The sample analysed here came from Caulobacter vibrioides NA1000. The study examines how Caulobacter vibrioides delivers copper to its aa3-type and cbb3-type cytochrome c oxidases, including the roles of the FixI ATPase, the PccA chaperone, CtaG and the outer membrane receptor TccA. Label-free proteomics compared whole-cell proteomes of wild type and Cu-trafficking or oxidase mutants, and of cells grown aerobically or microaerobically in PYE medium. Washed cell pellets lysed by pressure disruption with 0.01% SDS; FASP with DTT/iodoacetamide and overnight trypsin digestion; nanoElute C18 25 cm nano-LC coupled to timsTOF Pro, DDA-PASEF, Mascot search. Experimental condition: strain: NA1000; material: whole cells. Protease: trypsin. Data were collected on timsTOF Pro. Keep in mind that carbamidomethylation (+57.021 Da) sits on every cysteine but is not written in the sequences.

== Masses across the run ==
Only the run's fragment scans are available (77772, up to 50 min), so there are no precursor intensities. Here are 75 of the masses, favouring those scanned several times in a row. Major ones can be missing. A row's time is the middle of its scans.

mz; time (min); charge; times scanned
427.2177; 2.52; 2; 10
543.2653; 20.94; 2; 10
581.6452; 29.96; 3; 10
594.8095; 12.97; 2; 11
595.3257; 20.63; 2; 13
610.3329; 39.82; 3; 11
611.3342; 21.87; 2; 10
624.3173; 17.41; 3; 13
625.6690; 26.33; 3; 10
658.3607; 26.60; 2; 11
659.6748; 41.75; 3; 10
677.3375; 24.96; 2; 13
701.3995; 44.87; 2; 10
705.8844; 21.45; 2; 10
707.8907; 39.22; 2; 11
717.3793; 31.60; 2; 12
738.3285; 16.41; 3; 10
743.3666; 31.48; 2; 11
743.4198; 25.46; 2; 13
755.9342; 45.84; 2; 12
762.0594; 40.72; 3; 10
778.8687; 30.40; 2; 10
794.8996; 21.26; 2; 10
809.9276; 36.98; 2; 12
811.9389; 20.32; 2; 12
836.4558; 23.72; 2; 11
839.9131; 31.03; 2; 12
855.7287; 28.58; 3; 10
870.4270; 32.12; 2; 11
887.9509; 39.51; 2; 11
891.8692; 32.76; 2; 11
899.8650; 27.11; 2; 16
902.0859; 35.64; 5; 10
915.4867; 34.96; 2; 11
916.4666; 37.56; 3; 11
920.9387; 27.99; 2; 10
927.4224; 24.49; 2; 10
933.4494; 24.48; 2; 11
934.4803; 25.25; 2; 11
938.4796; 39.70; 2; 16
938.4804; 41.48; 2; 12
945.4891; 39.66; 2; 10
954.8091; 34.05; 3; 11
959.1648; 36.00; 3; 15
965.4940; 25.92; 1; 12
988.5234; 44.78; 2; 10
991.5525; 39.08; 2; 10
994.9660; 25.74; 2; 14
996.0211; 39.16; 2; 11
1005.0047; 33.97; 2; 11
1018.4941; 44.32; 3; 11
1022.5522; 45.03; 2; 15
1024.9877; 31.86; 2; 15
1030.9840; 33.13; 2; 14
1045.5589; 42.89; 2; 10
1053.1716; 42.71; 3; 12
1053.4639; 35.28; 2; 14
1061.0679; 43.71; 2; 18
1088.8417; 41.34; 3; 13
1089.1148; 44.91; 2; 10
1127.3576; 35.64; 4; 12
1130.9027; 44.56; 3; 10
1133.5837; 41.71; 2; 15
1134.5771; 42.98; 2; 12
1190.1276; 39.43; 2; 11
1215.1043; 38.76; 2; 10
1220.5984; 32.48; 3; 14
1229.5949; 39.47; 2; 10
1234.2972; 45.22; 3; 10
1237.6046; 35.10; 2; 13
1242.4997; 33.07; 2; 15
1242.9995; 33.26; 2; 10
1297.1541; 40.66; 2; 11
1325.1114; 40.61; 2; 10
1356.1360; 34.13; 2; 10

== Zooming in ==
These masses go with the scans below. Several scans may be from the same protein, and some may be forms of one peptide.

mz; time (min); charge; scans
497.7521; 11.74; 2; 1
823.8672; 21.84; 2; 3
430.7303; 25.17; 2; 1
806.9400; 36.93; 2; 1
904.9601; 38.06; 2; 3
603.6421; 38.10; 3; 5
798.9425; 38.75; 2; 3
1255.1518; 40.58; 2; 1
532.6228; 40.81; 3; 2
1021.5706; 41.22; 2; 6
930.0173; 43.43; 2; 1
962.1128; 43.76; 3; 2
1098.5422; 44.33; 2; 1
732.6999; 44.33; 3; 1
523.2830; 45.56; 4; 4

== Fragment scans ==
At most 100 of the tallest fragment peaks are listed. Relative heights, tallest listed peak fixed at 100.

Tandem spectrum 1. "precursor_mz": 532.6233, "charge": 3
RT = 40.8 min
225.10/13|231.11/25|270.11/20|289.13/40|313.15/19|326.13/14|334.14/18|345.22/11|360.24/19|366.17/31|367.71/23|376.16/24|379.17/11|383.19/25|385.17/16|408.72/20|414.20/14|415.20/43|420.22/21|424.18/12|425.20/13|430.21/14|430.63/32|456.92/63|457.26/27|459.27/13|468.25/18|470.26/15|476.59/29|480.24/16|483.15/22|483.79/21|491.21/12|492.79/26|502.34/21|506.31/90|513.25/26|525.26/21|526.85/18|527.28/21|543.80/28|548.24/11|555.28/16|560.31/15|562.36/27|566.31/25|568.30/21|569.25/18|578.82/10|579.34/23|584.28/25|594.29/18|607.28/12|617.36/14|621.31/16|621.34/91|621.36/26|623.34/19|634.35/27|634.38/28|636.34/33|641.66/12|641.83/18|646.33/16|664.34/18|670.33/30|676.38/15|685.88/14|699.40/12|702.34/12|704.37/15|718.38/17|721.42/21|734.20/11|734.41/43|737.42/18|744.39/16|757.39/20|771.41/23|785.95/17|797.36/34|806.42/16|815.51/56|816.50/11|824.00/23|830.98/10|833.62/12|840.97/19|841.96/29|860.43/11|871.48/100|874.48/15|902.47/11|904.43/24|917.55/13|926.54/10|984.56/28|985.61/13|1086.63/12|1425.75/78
Proposed sequence: GIGPDATIHLDFALR
Assignment confidence: 0.99
Lower-ranked matches: none
Fragment assignments: 270.11 GPD internal, 334.14 DFA internal, 366.17 HLD internal, 367.71 y6^2+, 383.19 IGPD internal, 456.92 y12^3+, 483.79 y8-H2O^2+, 492.79 y8^2+, 506.31 y4, 513.25 HLDF internal, 594.29 b7-H2O, 621.34 y5, 636.34 y11^2+, 704.37 y13-H2O^2+, 734.41 y6, 871.48 y7, 984.56 y8, 1425.75 y13

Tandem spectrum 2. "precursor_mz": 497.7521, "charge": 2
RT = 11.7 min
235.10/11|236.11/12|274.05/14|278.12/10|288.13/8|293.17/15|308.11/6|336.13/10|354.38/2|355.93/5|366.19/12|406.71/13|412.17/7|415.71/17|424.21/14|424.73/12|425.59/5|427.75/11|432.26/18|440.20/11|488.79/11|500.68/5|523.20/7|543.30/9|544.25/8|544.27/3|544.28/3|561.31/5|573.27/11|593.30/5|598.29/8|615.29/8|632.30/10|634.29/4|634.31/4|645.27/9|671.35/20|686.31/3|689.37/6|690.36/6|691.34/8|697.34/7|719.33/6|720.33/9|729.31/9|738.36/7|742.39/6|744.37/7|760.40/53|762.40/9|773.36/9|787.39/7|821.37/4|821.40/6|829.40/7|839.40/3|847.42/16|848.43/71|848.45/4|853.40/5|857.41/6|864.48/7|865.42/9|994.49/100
Proposed sequence: FSAQEREK
Assignment confidence: 0.99
Lower-ranked matches: none
Fragment assignments: 288.13 b3-H2O, 415.71 y7-NH3^2+, 432.26 y3, 544.27 y4-NH3, 561.31 y4, 671.35 y5-H2O, 689.37 y5, 742.39 y6-H2O, 760.40 y6, 829.40 y7-H2O, 847.42 y7

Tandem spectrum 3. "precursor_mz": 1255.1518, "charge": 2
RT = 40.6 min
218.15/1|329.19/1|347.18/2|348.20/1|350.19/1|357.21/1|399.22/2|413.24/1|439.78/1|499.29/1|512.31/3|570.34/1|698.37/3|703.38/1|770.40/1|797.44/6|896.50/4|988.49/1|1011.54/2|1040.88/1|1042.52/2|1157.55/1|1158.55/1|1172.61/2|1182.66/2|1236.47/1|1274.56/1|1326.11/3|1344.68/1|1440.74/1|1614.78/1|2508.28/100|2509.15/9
Proposed sequence: unassigned

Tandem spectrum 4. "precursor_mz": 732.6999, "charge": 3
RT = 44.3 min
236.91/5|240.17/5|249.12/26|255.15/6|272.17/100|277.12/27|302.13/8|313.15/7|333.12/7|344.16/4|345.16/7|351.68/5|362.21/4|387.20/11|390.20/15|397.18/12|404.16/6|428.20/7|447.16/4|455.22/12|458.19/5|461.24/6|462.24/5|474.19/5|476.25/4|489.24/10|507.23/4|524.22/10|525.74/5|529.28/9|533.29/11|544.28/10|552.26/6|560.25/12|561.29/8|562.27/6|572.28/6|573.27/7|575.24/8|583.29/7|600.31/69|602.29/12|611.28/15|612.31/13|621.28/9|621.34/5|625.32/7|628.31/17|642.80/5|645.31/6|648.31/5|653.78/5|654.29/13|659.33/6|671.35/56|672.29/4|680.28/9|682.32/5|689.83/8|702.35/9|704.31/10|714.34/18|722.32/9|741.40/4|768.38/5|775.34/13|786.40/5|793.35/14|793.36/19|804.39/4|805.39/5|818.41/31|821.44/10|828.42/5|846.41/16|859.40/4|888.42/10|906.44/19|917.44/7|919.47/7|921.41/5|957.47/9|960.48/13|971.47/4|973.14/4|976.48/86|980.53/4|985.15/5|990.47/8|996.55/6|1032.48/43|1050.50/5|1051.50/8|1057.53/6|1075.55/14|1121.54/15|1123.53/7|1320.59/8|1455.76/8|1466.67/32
Proposed sequence: FEIATCAISGAVGTFANVDPR
Assignment confidence: 0.99
Lower-ranked matches: none
Fragment assignments: 249.12 a2, 255.15 y2-NH3, 272.17 y2, 277.12 b2, 333.12 ATC internal, 345.16 CAI internal, 362.21 a3, 387.20 y3, 390.20 b3, 404.16 ATCA internal, 461.24 b4, 529.28 y10-H2O^2+, 544.28 b5-H2O, 583.29 y5-NH3, 600.31 y5, 671.35 y6, 704.31 b6-H2O, 722.32 b6, 775.34 b7-H2O, 793.35 b7, 818.41 y7, 888.42 b8-H2O, 906.44 b8, 919.47 y8, 960.48 y19^2+, 976.48 y9, 1032.48 b10-H2O, 1050.50 b10, 1057.53 y10-H2O, 1075.55 y10, 1121.54 b11

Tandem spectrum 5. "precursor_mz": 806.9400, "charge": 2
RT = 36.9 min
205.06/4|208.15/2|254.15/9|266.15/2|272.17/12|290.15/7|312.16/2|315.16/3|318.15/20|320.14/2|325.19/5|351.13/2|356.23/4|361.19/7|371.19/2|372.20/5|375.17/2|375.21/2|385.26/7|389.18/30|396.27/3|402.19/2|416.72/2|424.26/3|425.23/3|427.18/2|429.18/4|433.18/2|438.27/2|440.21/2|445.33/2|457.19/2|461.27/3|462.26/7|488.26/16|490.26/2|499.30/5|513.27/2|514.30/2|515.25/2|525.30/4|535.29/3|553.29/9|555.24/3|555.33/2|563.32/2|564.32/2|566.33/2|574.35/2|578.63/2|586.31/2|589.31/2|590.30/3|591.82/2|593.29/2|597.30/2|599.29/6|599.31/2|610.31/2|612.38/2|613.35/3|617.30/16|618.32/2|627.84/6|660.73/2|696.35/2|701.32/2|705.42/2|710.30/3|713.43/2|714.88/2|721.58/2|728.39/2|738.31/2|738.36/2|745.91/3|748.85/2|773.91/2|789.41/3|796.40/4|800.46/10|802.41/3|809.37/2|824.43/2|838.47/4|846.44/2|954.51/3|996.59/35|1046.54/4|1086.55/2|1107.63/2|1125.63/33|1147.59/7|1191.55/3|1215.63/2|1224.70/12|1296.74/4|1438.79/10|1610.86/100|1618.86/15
Proposed sequence: M[+15.9949]GLAVEPVSTQVIPR
Assignment confidence: 0.99
Lower-ranked matches: none
Fragment assignments: 205.06 b2, 254.15 b3-CH4SO, 272.17 y2, 318.15 b3, 325.19 b4-CH4SO, 361.19 a4, 385.26 y3, 389.18 b4, 424.26 b5-CH4SO, 438.27 QVIP internal, 488.26 b5, 513.27 PVSTQ internal, 563.32 y10^2+, 599.29 b6-H2O, 612.38 y5, 617.30 b6, 713.43 y6, 800.46 y7, 996.59 y9, 1125.63 y10, 1224.70 y11

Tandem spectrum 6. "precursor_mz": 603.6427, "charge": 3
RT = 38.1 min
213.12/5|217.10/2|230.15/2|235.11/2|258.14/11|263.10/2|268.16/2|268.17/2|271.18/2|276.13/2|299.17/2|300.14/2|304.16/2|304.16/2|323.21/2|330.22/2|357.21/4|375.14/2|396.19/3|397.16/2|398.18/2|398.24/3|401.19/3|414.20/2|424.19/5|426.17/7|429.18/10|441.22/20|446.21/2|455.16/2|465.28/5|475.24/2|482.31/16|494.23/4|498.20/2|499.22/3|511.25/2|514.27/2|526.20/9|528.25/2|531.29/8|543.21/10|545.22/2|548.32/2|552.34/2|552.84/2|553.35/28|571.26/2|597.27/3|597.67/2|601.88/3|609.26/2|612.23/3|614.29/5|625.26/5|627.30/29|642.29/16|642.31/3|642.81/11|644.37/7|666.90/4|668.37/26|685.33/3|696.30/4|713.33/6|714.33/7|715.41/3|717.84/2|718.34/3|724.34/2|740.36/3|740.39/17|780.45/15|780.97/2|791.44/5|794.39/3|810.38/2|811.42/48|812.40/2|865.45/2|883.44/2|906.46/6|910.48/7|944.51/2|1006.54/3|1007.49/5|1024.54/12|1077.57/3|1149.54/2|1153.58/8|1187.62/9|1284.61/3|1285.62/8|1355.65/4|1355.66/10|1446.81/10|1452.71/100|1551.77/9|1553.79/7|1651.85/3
Proposed sequence: SAVVPAMENVALWHER
Assignment confidence: 0.99
Lower-ranked matches: none
Fragment assignments: 230.15 a3, 258.14 b3, 268.16 VPA internal, 300.14 PAM internal, 304.16 y2, 357.21 b4, 375.14 MEN internal, 398.24 NVAL internal, 414.20 ENVA internal, 424.19 y3-NH3, 429.18 PAME internal, 441.22 y3, 627.30 y4, 642.29 PAMENV internal, 642.81 y10^2+, 717.84 y12-H2O^2+, 718.34 y12-NH3^2+, 740.39 y5, 794.39 y6-NH3, 811.42 y6, 910.48 y7, 1007.49 y8-NH3, 1024.54 y8, 1153.58 y9, 1284.61 y10, 1355.65 y11, 1452.71 y12, 1551.77 y13

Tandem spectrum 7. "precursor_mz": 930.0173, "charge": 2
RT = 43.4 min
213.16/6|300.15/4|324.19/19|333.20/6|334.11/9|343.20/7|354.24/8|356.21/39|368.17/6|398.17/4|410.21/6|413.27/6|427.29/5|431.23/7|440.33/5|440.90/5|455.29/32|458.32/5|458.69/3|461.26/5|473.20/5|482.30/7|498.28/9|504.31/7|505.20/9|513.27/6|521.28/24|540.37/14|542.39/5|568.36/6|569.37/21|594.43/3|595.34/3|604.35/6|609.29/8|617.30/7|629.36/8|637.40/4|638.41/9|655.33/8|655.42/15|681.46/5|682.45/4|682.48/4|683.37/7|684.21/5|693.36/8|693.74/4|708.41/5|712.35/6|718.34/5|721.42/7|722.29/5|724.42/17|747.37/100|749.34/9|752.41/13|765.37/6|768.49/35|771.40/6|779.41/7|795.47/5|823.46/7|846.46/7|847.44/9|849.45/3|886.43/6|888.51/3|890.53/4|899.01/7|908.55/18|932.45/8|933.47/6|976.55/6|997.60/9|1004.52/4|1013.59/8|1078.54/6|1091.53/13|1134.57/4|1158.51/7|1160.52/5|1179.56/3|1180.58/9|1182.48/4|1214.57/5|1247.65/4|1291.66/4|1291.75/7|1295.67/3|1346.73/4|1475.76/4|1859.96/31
Proposed sequence: ILEVLLSSASVPEIM[+15.9949]GGK
Assignment confidence: 0.99
Lower-ranked matches: none
Fragment assignments: 356.21 b3, 413.27 VLLS internal, 427.29 a4, 455.29 b4, 521.28 y5, 540.37 a5, 568.36 b5, 681.46 b6, 683.37 y7-CH4SO, 747.37 y7, 752.41 y15^2+, 768.49 b7, 908.55 b9-H2O, 933.47 y9, 1004.52 y10, 1013.59 b10, 1091.53 y11, 1291.66 y13

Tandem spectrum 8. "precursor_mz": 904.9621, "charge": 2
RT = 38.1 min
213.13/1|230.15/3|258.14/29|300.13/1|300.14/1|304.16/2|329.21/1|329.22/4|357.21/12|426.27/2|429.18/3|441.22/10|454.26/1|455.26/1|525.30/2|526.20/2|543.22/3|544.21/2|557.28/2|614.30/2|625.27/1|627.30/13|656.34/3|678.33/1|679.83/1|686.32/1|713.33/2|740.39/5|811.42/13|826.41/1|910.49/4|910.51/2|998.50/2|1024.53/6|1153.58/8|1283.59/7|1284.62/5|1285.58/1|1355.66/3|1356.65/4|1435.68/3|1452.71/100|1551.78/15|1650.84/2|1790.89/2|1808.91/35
Same neutral mass as scan 6, in a different charge state and at about the same time. The peaks in common include that scan's y6, y7, y8, y9, y10, y11, y12 and y13.
Proposed sequence: SAVVPAMENVALWHER
Assignment confidence: 0.99
Lower-ranked matches: none
Fragment assignments: 230.15 a3, 258.14 b3, 300.14 PAM internal, 304.16 y2, 329.22 a4, 357.21 b4, 426.27 a5, 429.18 PAME internal, 441.22 y3, 454.26 b5, 525.30 b6, 543.22 PAMEN internal, 627.30 y4, 656.34 b7, 678.33 y11^2+, 740.39 y5, 811.42 y6, 910.49 y7, 998.50 b10, 1024.53 y8, 1153.58 y9, 1284.62 y10, 1355.66 y11, 1356.65 y11 13C, 1435.68 y12-NH3, 1452.71 y12, 1551.78 y13, 1650.84 y14, 1808.91 prec

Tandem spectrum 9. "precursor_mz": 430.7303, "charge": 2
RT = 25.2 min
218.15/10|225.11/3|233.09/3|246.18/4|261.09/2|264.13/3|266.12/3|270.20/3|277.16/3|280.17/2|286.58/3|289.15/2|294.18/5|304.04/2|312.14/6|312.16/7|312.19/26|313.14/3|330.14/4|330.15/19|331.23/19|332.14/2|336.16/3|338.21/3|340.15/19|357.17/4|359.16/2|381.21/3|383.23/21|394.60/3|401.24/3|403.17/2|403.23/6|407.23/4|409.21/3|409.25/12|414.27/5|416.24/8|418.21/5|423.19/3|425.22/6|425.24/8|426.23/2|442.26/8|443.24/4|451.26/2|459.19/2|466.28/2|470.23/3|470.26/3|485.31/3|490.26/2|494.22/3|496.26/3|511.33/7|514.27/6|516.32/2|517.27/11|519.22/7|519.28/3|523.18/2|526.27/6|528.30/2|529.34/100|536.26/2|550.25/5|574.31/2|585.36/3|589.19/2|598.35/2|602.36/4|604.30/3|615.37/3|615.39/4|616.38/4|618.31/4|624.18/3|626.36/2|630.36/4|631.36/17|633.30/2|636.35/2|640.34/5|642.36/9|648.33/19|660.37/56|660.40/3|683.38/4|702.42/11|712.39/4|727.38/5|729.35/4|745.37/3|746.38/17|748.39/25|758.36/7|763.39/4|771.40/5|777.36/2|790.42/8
Proposed sequence: AEMPTLAK
Assignment confidence: 0.50
Lower-ranked matches: none
Fragment assignments: 218.15 y2, 294.18 PTL-H2O internal, 312.14 MPT-H2O internal, 312.19 PTL internal, 330.15 MPT internal, 331.23 y3, 383.23 PTLA internal, 414.27 y4-H2O, 511.33 y5-H2O, 529.34 y5, 642.36 y6-H2O, 660.37 y6, 771.40 y7-H2O

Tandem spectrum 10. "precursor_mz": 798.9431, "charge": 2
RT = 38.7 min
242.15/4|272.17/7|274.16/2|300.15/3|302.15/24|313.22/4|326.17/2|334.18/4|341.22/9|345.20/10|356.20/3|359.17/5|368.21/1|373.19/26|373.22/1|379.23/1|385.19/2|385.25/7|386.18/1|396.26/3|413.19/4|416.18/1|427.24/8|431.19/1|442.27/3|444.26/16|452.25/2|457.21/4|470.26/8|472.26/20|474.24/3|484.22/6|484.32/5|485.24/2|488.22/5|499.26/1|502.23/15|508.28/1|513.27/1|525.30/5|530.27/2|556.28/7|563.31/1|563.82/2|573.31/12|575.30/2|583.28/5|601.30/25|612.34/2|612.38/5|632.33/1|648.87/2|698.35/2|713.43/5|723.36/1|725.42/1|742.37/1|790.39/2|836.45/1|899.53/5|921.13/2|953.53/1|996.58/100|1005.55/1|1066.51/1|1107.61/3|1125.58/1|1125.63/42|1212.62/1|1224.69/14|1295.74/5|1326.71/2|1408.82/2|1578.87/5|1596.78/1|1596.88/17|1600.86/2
Compared with scan 5, the neutral mass is about 15.99 Da lighter. Shared peaks include scan 5's y2, y3, y5, y6, y9, y10, y10^2+ and y11. Shifted by that mass: that scan's b3 to 302.15, b4 to 373.19, b5 to 472.26, b6 to 601.30.
Proposed sequence: MGLAVEPVSTQVIPR
Assignment confidence: 0.99
Lower-ranked matches: none
Fragment assignments: 242.15 GLA internal, 272.17 y2, 274.16 a3, 300.15 AVE internal, 302.15 b3, 326.17 VEP internal, 341.22 QVI internal, 345.20 a4, 373.19 b4, 385.25 y3, 442.27 TQVI internal, 444.26 a5, 472.26 b5, 484.32 y4, 513.27 PVSTQ internal, 563.31 y10^2+, 563.82 y10^2+ 13C, 573.31 a6, 583.28 b6-H2O, 601.30 b6, 612.38 y5, 698.35 b7, 713.43 y6, 899.53 y8, 996.58 y9, 1107.61 y10-H2O, 1125.63 y10, 1212.62 b12, 1224.69 y11, 1295.74 y12, 1408.82 y13, 1596.88 prec

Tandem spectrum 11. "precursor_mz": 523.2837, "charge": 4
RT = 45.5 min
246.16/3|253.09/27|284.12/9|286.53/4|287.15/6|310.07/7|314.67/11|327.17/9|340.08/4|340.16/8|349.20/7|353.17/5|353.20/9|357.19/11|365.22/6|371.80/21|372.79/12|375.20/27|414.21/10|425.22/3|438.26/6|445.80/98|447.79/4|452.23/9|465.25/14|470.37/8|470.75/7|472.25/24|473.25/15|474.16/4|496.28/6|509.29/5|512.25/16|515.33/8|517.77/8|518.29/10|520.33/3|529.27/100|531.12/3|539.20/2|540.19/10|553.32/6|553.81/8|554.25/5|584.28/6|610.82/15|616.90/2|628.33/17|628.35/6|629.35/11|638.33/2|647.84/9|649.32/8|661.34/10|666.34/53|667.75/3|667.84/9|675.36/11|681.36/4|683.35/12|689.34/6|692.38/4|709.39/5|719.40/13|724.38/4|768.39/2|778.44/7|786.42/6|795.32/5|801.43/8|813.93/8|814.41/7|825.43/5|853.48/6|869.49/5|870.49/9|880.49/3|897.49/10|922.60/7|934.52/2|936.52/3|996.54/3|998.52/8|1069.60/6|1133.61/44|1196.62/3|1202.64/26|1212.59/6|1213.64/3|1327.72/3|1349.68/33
Proposed sequence: HDVIAFLTHVSEIVGPEAR
Assignment confidence: 0.99
Lower-ranked matches: none
Fragment assignments: 246.16 y2, 253.09 b2, 314.67 y6^2+, 357.19 y3-H2O, 375.20 y3, 425.22 THVS internal, 465.25 b4, 472.25 y4, 512.25 y5-NH3, 517.77 b9^2+, 529.27 y5, 610.82 b11^2+, 628.33 y6, 647.84 y12^2+, 666.34 b12-H2O^2+, 683.35 b6, 869.49 a8, 897.49 b8, 1133.61 b10, 1202.64 b11-H2O, 1349.68 b12

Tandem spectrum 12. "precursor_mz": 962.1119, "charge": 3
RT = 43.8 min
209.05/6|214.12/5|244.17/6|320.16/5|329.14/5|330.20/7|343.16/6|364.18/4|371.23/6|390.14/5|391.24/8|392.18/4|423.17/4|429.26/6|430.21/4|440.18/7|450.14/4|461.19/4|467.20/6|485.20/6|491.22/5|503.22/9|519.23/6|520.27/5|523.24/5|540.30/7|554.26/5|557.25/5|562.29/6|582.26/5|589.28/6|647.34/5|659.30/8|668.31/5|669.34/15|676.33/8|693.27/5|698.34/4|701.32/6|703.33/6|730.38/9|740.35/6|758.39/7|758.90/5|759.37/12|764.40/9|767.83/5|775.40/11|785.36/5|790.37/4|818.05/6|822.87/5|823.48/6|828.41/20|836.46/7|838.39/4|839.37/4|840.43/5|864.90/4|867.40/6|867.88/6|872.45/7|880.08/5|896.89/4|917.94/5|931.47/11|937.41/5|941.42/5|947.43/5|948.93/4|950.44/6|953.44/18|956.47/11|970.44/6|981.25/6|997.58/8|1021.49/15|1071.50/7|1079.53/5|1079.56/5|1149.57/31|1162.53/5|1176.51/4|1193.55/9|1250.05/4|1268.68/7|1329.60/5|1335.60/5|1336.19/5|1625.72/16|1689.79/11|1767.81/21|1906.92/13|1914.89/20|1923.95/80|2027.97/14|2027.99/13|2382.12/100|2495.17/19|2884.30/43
Proposed sequence: ETGTNPEQLFAAGYAACFQSAMGHVAR
Assignment confidence: 0.90
Lower-ranked matches: none
Fragment assignments: 485.20 b5-H2O, 582.26 b6-H2O, 659.30 y12-NH3^2+, 703.33 y13^2+, 828.41 y8, 839.37 b8-H2O, 948.93 y18-H2O^2+, 953.44 b9-NH3, 956.47 y9, 970.44 b9, 1625.72 y15, 1767.81 y17, 1914.89 y18, 2027.97 y19, 2382.12 y22
Further peaks fit a co-eluting peptide: IYGLDNVQAGEMLEFPK, 2+, precursor 962.48. Ions: 244.17 y2, 562.29 b5, 676.33 b6, 775.40 b7, 1149.57 y10

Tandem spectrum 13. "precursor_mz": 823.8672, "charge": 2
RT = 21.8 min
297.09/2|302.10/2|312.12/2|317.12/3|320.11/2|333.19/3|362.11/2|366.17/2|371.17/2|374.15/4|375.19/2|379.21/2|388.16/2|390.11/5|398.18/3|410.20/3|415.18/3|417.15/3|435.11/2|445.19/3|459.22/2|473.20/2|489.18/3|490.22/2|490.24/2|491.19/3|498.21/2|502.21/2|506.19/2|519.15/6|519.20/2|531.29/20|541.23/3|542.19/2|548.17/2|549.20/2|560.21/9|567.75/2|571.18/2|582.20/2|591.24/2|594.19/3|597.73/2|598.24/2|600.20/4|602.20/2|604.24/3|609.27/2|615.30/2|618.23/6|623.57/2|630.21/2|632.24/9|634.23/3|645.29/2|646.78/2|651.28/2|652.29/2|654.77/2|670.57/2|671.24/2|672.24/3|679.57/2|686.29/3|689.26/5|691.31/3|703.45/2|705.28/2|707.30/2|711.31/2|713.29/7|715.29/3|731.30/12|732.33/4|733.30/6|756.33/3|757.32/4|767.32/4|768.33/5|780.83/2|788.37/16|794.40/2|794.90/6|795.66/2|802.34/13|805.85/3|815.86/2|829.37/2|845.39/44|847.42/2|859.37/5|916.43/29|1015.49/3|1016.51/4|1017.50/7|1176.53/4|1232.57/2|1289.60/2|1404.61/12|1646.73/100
Proposed sequence: IEDGGCVAGPCPTSAR
Assignment confidence: 0.99
Lower-ranked matches: none
Fragment assignments: 302.10 EDG internal, 333.19 y3, 374.15 GGCV internal, 390.11 DGGC internal, 415.18 b4, 531.29 y5, 604.24 a6, 632.24 b6, 645.29 y13^2+, 691.31 y6, 713.29 b7-H2O, 731.30 b7, 767.32 y15^2+, 788.37 y7, 802.34 b8, 845.39 y8, 859.37 b9, 916.43 y9, 1015.49 y10, 1232.57 y12, 1289.60 y13, 1404.61 y14, 1646.73 prec

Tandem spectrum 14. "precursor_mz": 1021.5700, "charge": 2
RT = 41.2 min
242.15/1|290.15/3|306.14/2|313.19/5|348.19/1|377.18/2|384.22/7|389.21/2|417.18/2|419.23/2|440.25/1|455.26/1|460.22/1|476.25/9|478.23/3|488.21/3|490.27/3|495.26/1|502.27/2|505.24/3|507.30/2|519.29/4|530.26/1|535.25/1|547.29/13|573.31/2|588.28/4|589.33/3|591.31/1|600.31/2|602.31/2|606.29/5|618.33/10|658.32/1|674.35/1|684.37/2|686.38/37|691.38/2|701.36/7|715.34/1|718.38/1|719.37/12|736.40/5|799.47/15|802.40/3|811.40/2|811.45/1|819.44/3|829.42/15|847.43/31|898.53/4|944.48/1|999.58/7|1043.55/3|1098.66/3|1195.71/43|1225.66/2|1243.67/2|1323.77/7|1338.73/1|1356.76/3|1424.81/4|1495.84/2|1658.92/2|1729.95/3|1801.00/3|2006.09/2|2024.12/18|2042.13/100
Proposed sequence: LQAAYATQPVTVLPISVDR
Assignment confidence: 0.99
Lower-ranked matches: none
Fragment assignments: 242.15 b2, 290.15 y2, 306.14 AAY internal, 313.19 b3, 377.18 AAYA internal, 384.22 b4, 389.21 y3, 476.25 y4, 519.29 a5, 530.26 b5-NH3, 547.29 b5, 589.33 y5, 618.33 b6, 686.38 y6, 701.36 b7-H2O, 719.37 b7, 799.47 y7, 819.44 a8, 829.42 b8-H2O, 847.43 b8, 898.53 y8, 944.48 b9, 999.58 y9, 1043.55 b10, 1098.66 y10, 1195.71 y11, 1225.66 b12-H2O, 1243.67 b12, 1323.77 y12, 1338.73 b13-H2O, 1356.76 b13, 1424.81 y13, 1495.84 y14, 1658.92 y15, 1729.95 y16, 1801.00 y17, 2042.13 prec

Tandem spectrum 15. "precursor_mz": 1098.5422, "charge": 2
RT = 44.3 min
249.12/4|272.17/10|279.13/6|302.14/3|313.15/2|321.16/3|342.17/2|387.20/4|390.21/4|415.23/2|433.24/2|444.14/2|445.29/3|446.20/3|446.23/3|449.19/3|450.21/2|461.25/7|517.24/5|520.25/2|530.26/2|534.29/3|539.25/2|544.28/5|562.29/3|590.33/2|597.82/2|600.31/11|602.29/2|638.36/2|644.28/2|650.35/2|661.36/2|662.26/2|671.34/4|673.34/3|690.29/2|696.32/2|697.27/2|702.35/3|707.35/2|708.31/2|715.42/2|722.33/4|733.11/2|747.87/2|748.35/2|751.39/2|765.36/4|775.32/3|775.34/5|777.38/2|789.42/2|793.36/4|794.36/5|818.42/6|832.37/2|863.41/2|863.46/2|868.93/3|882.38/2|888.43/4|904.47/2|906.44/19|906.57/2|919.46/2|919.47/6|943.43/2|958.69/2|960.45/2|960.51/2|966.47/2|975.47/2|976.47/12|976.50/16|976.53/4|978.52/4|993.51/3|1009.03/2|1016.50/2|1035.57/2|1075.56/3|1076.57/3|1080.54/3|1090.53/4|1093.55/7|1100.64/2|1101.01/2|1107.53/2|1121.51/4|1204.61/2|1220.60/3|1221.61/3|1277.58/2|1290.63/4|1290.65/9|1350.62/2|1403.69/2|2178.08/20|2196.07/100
Same neutral mass as scan 4, in a different charge state and at about the same time. The peaks in common include scan 4's y2, y3, y5, y6, y7, y8, y9 and y10.
Proposed sequence: FEIATCAISGAVGTFANVDPR
Assignment confidence: 0.99
Lower-ranked matches: none
Fragment assignments: 249.12 a2, 272.17 y2, 387.20 y3, 461.25 b4, 534.29 a5, 544.28 b5-H2O, 562.29 b5, 600.31 y5, 671.34 y6, 722.33 b6, 765.36 a7, 775.34 b7-H2O, 793.36 b7, 818.42 y7, 888.43 b8-H2O, 906.44 b8, 919.47 y8, 975.47 b9-H2O, 976.47 y9, 1016.50 y20-NH3^2+, 1075.56 y10, 1076.57 y10 13C, 1121.51 b11, 1220.60 b12, 1221.61 b12 13C, 1290.65 y13, 2196.07 prec

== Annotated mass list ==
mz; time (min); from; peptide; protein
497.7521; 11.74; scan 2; FSAQEREK; Aldo-keto reductase family protein (A0A0H3C9H2)
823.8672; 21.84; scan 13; IEDGGCVAGPCPTSAR; Rieske (2Fe-2S) domain protein (A0A0H3C2M9)
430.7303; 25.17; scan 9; AEMPTLAK (uncertain); Thiol:disulfide interchange protein tlpA (A0A0H3CAB2), if the peptide is right
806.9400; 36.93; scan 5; M[+15.9949]GLAVEPVSTQVIPR; Adenylosuccinate lyase (A0A0H3CCG5)
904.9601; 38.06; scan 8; SAVVPAMENVALWHER; Adenylosuccinate lyase (A0A0H3CCG5)
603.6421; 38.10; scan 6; SAVVPAMENVALWHER; Adenylosuccinate lyase (A0A0H3CCG5)
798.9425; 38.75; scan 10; MGLAVEPVSTQVIPR; Adenylosuccinate lyase (A0A0H3CCG5)
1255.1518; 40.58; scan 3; unassigned; -
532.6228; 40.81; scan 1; GIGPDATIHLDFALR; Adenylosuccinate lyase (A0A0H3CCG5)
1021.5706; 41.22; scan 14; LQAAYATQPVTVLPISVDR; Thiol:disulfide interchange protein tlpA (A0A0H3CAB2)
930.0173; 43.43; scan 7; ILEVLLSSASVPEIM[+15.9949]GGK; Sodium export permease protein (A0A0H3CBI4)
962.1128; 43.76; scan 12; ETGTNPEQLFAAGYAACFQSAMGHVAR; Organic hydroperoxide resistance protein (A0A0H3C6V9)
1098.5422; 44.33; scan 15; FEIATCAISGAVGTFANVDPR; Adenylosuccinate lyase (A0A0H3CCG5)
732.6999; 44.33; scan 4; FEIATCAISGAVGTFANVDPR; Adenylosuccinate lyase (A0A0H3CCG5)
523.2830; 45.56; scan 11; HDVIAFLTHVSEIVGPEAR; Adenylosuccinate lyase (A0A0H3CCG5)

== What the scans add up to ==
- Scans 1, 4, 5, 6, 8, 10, 11 and 15: 5 peptides of Adenylosuccinate lyase (CCNA_02572, A0A0H3CCG5). These scans cover residues 71-89, 176-196, 205-219, 289-304 and 314-328 of its 436 residues.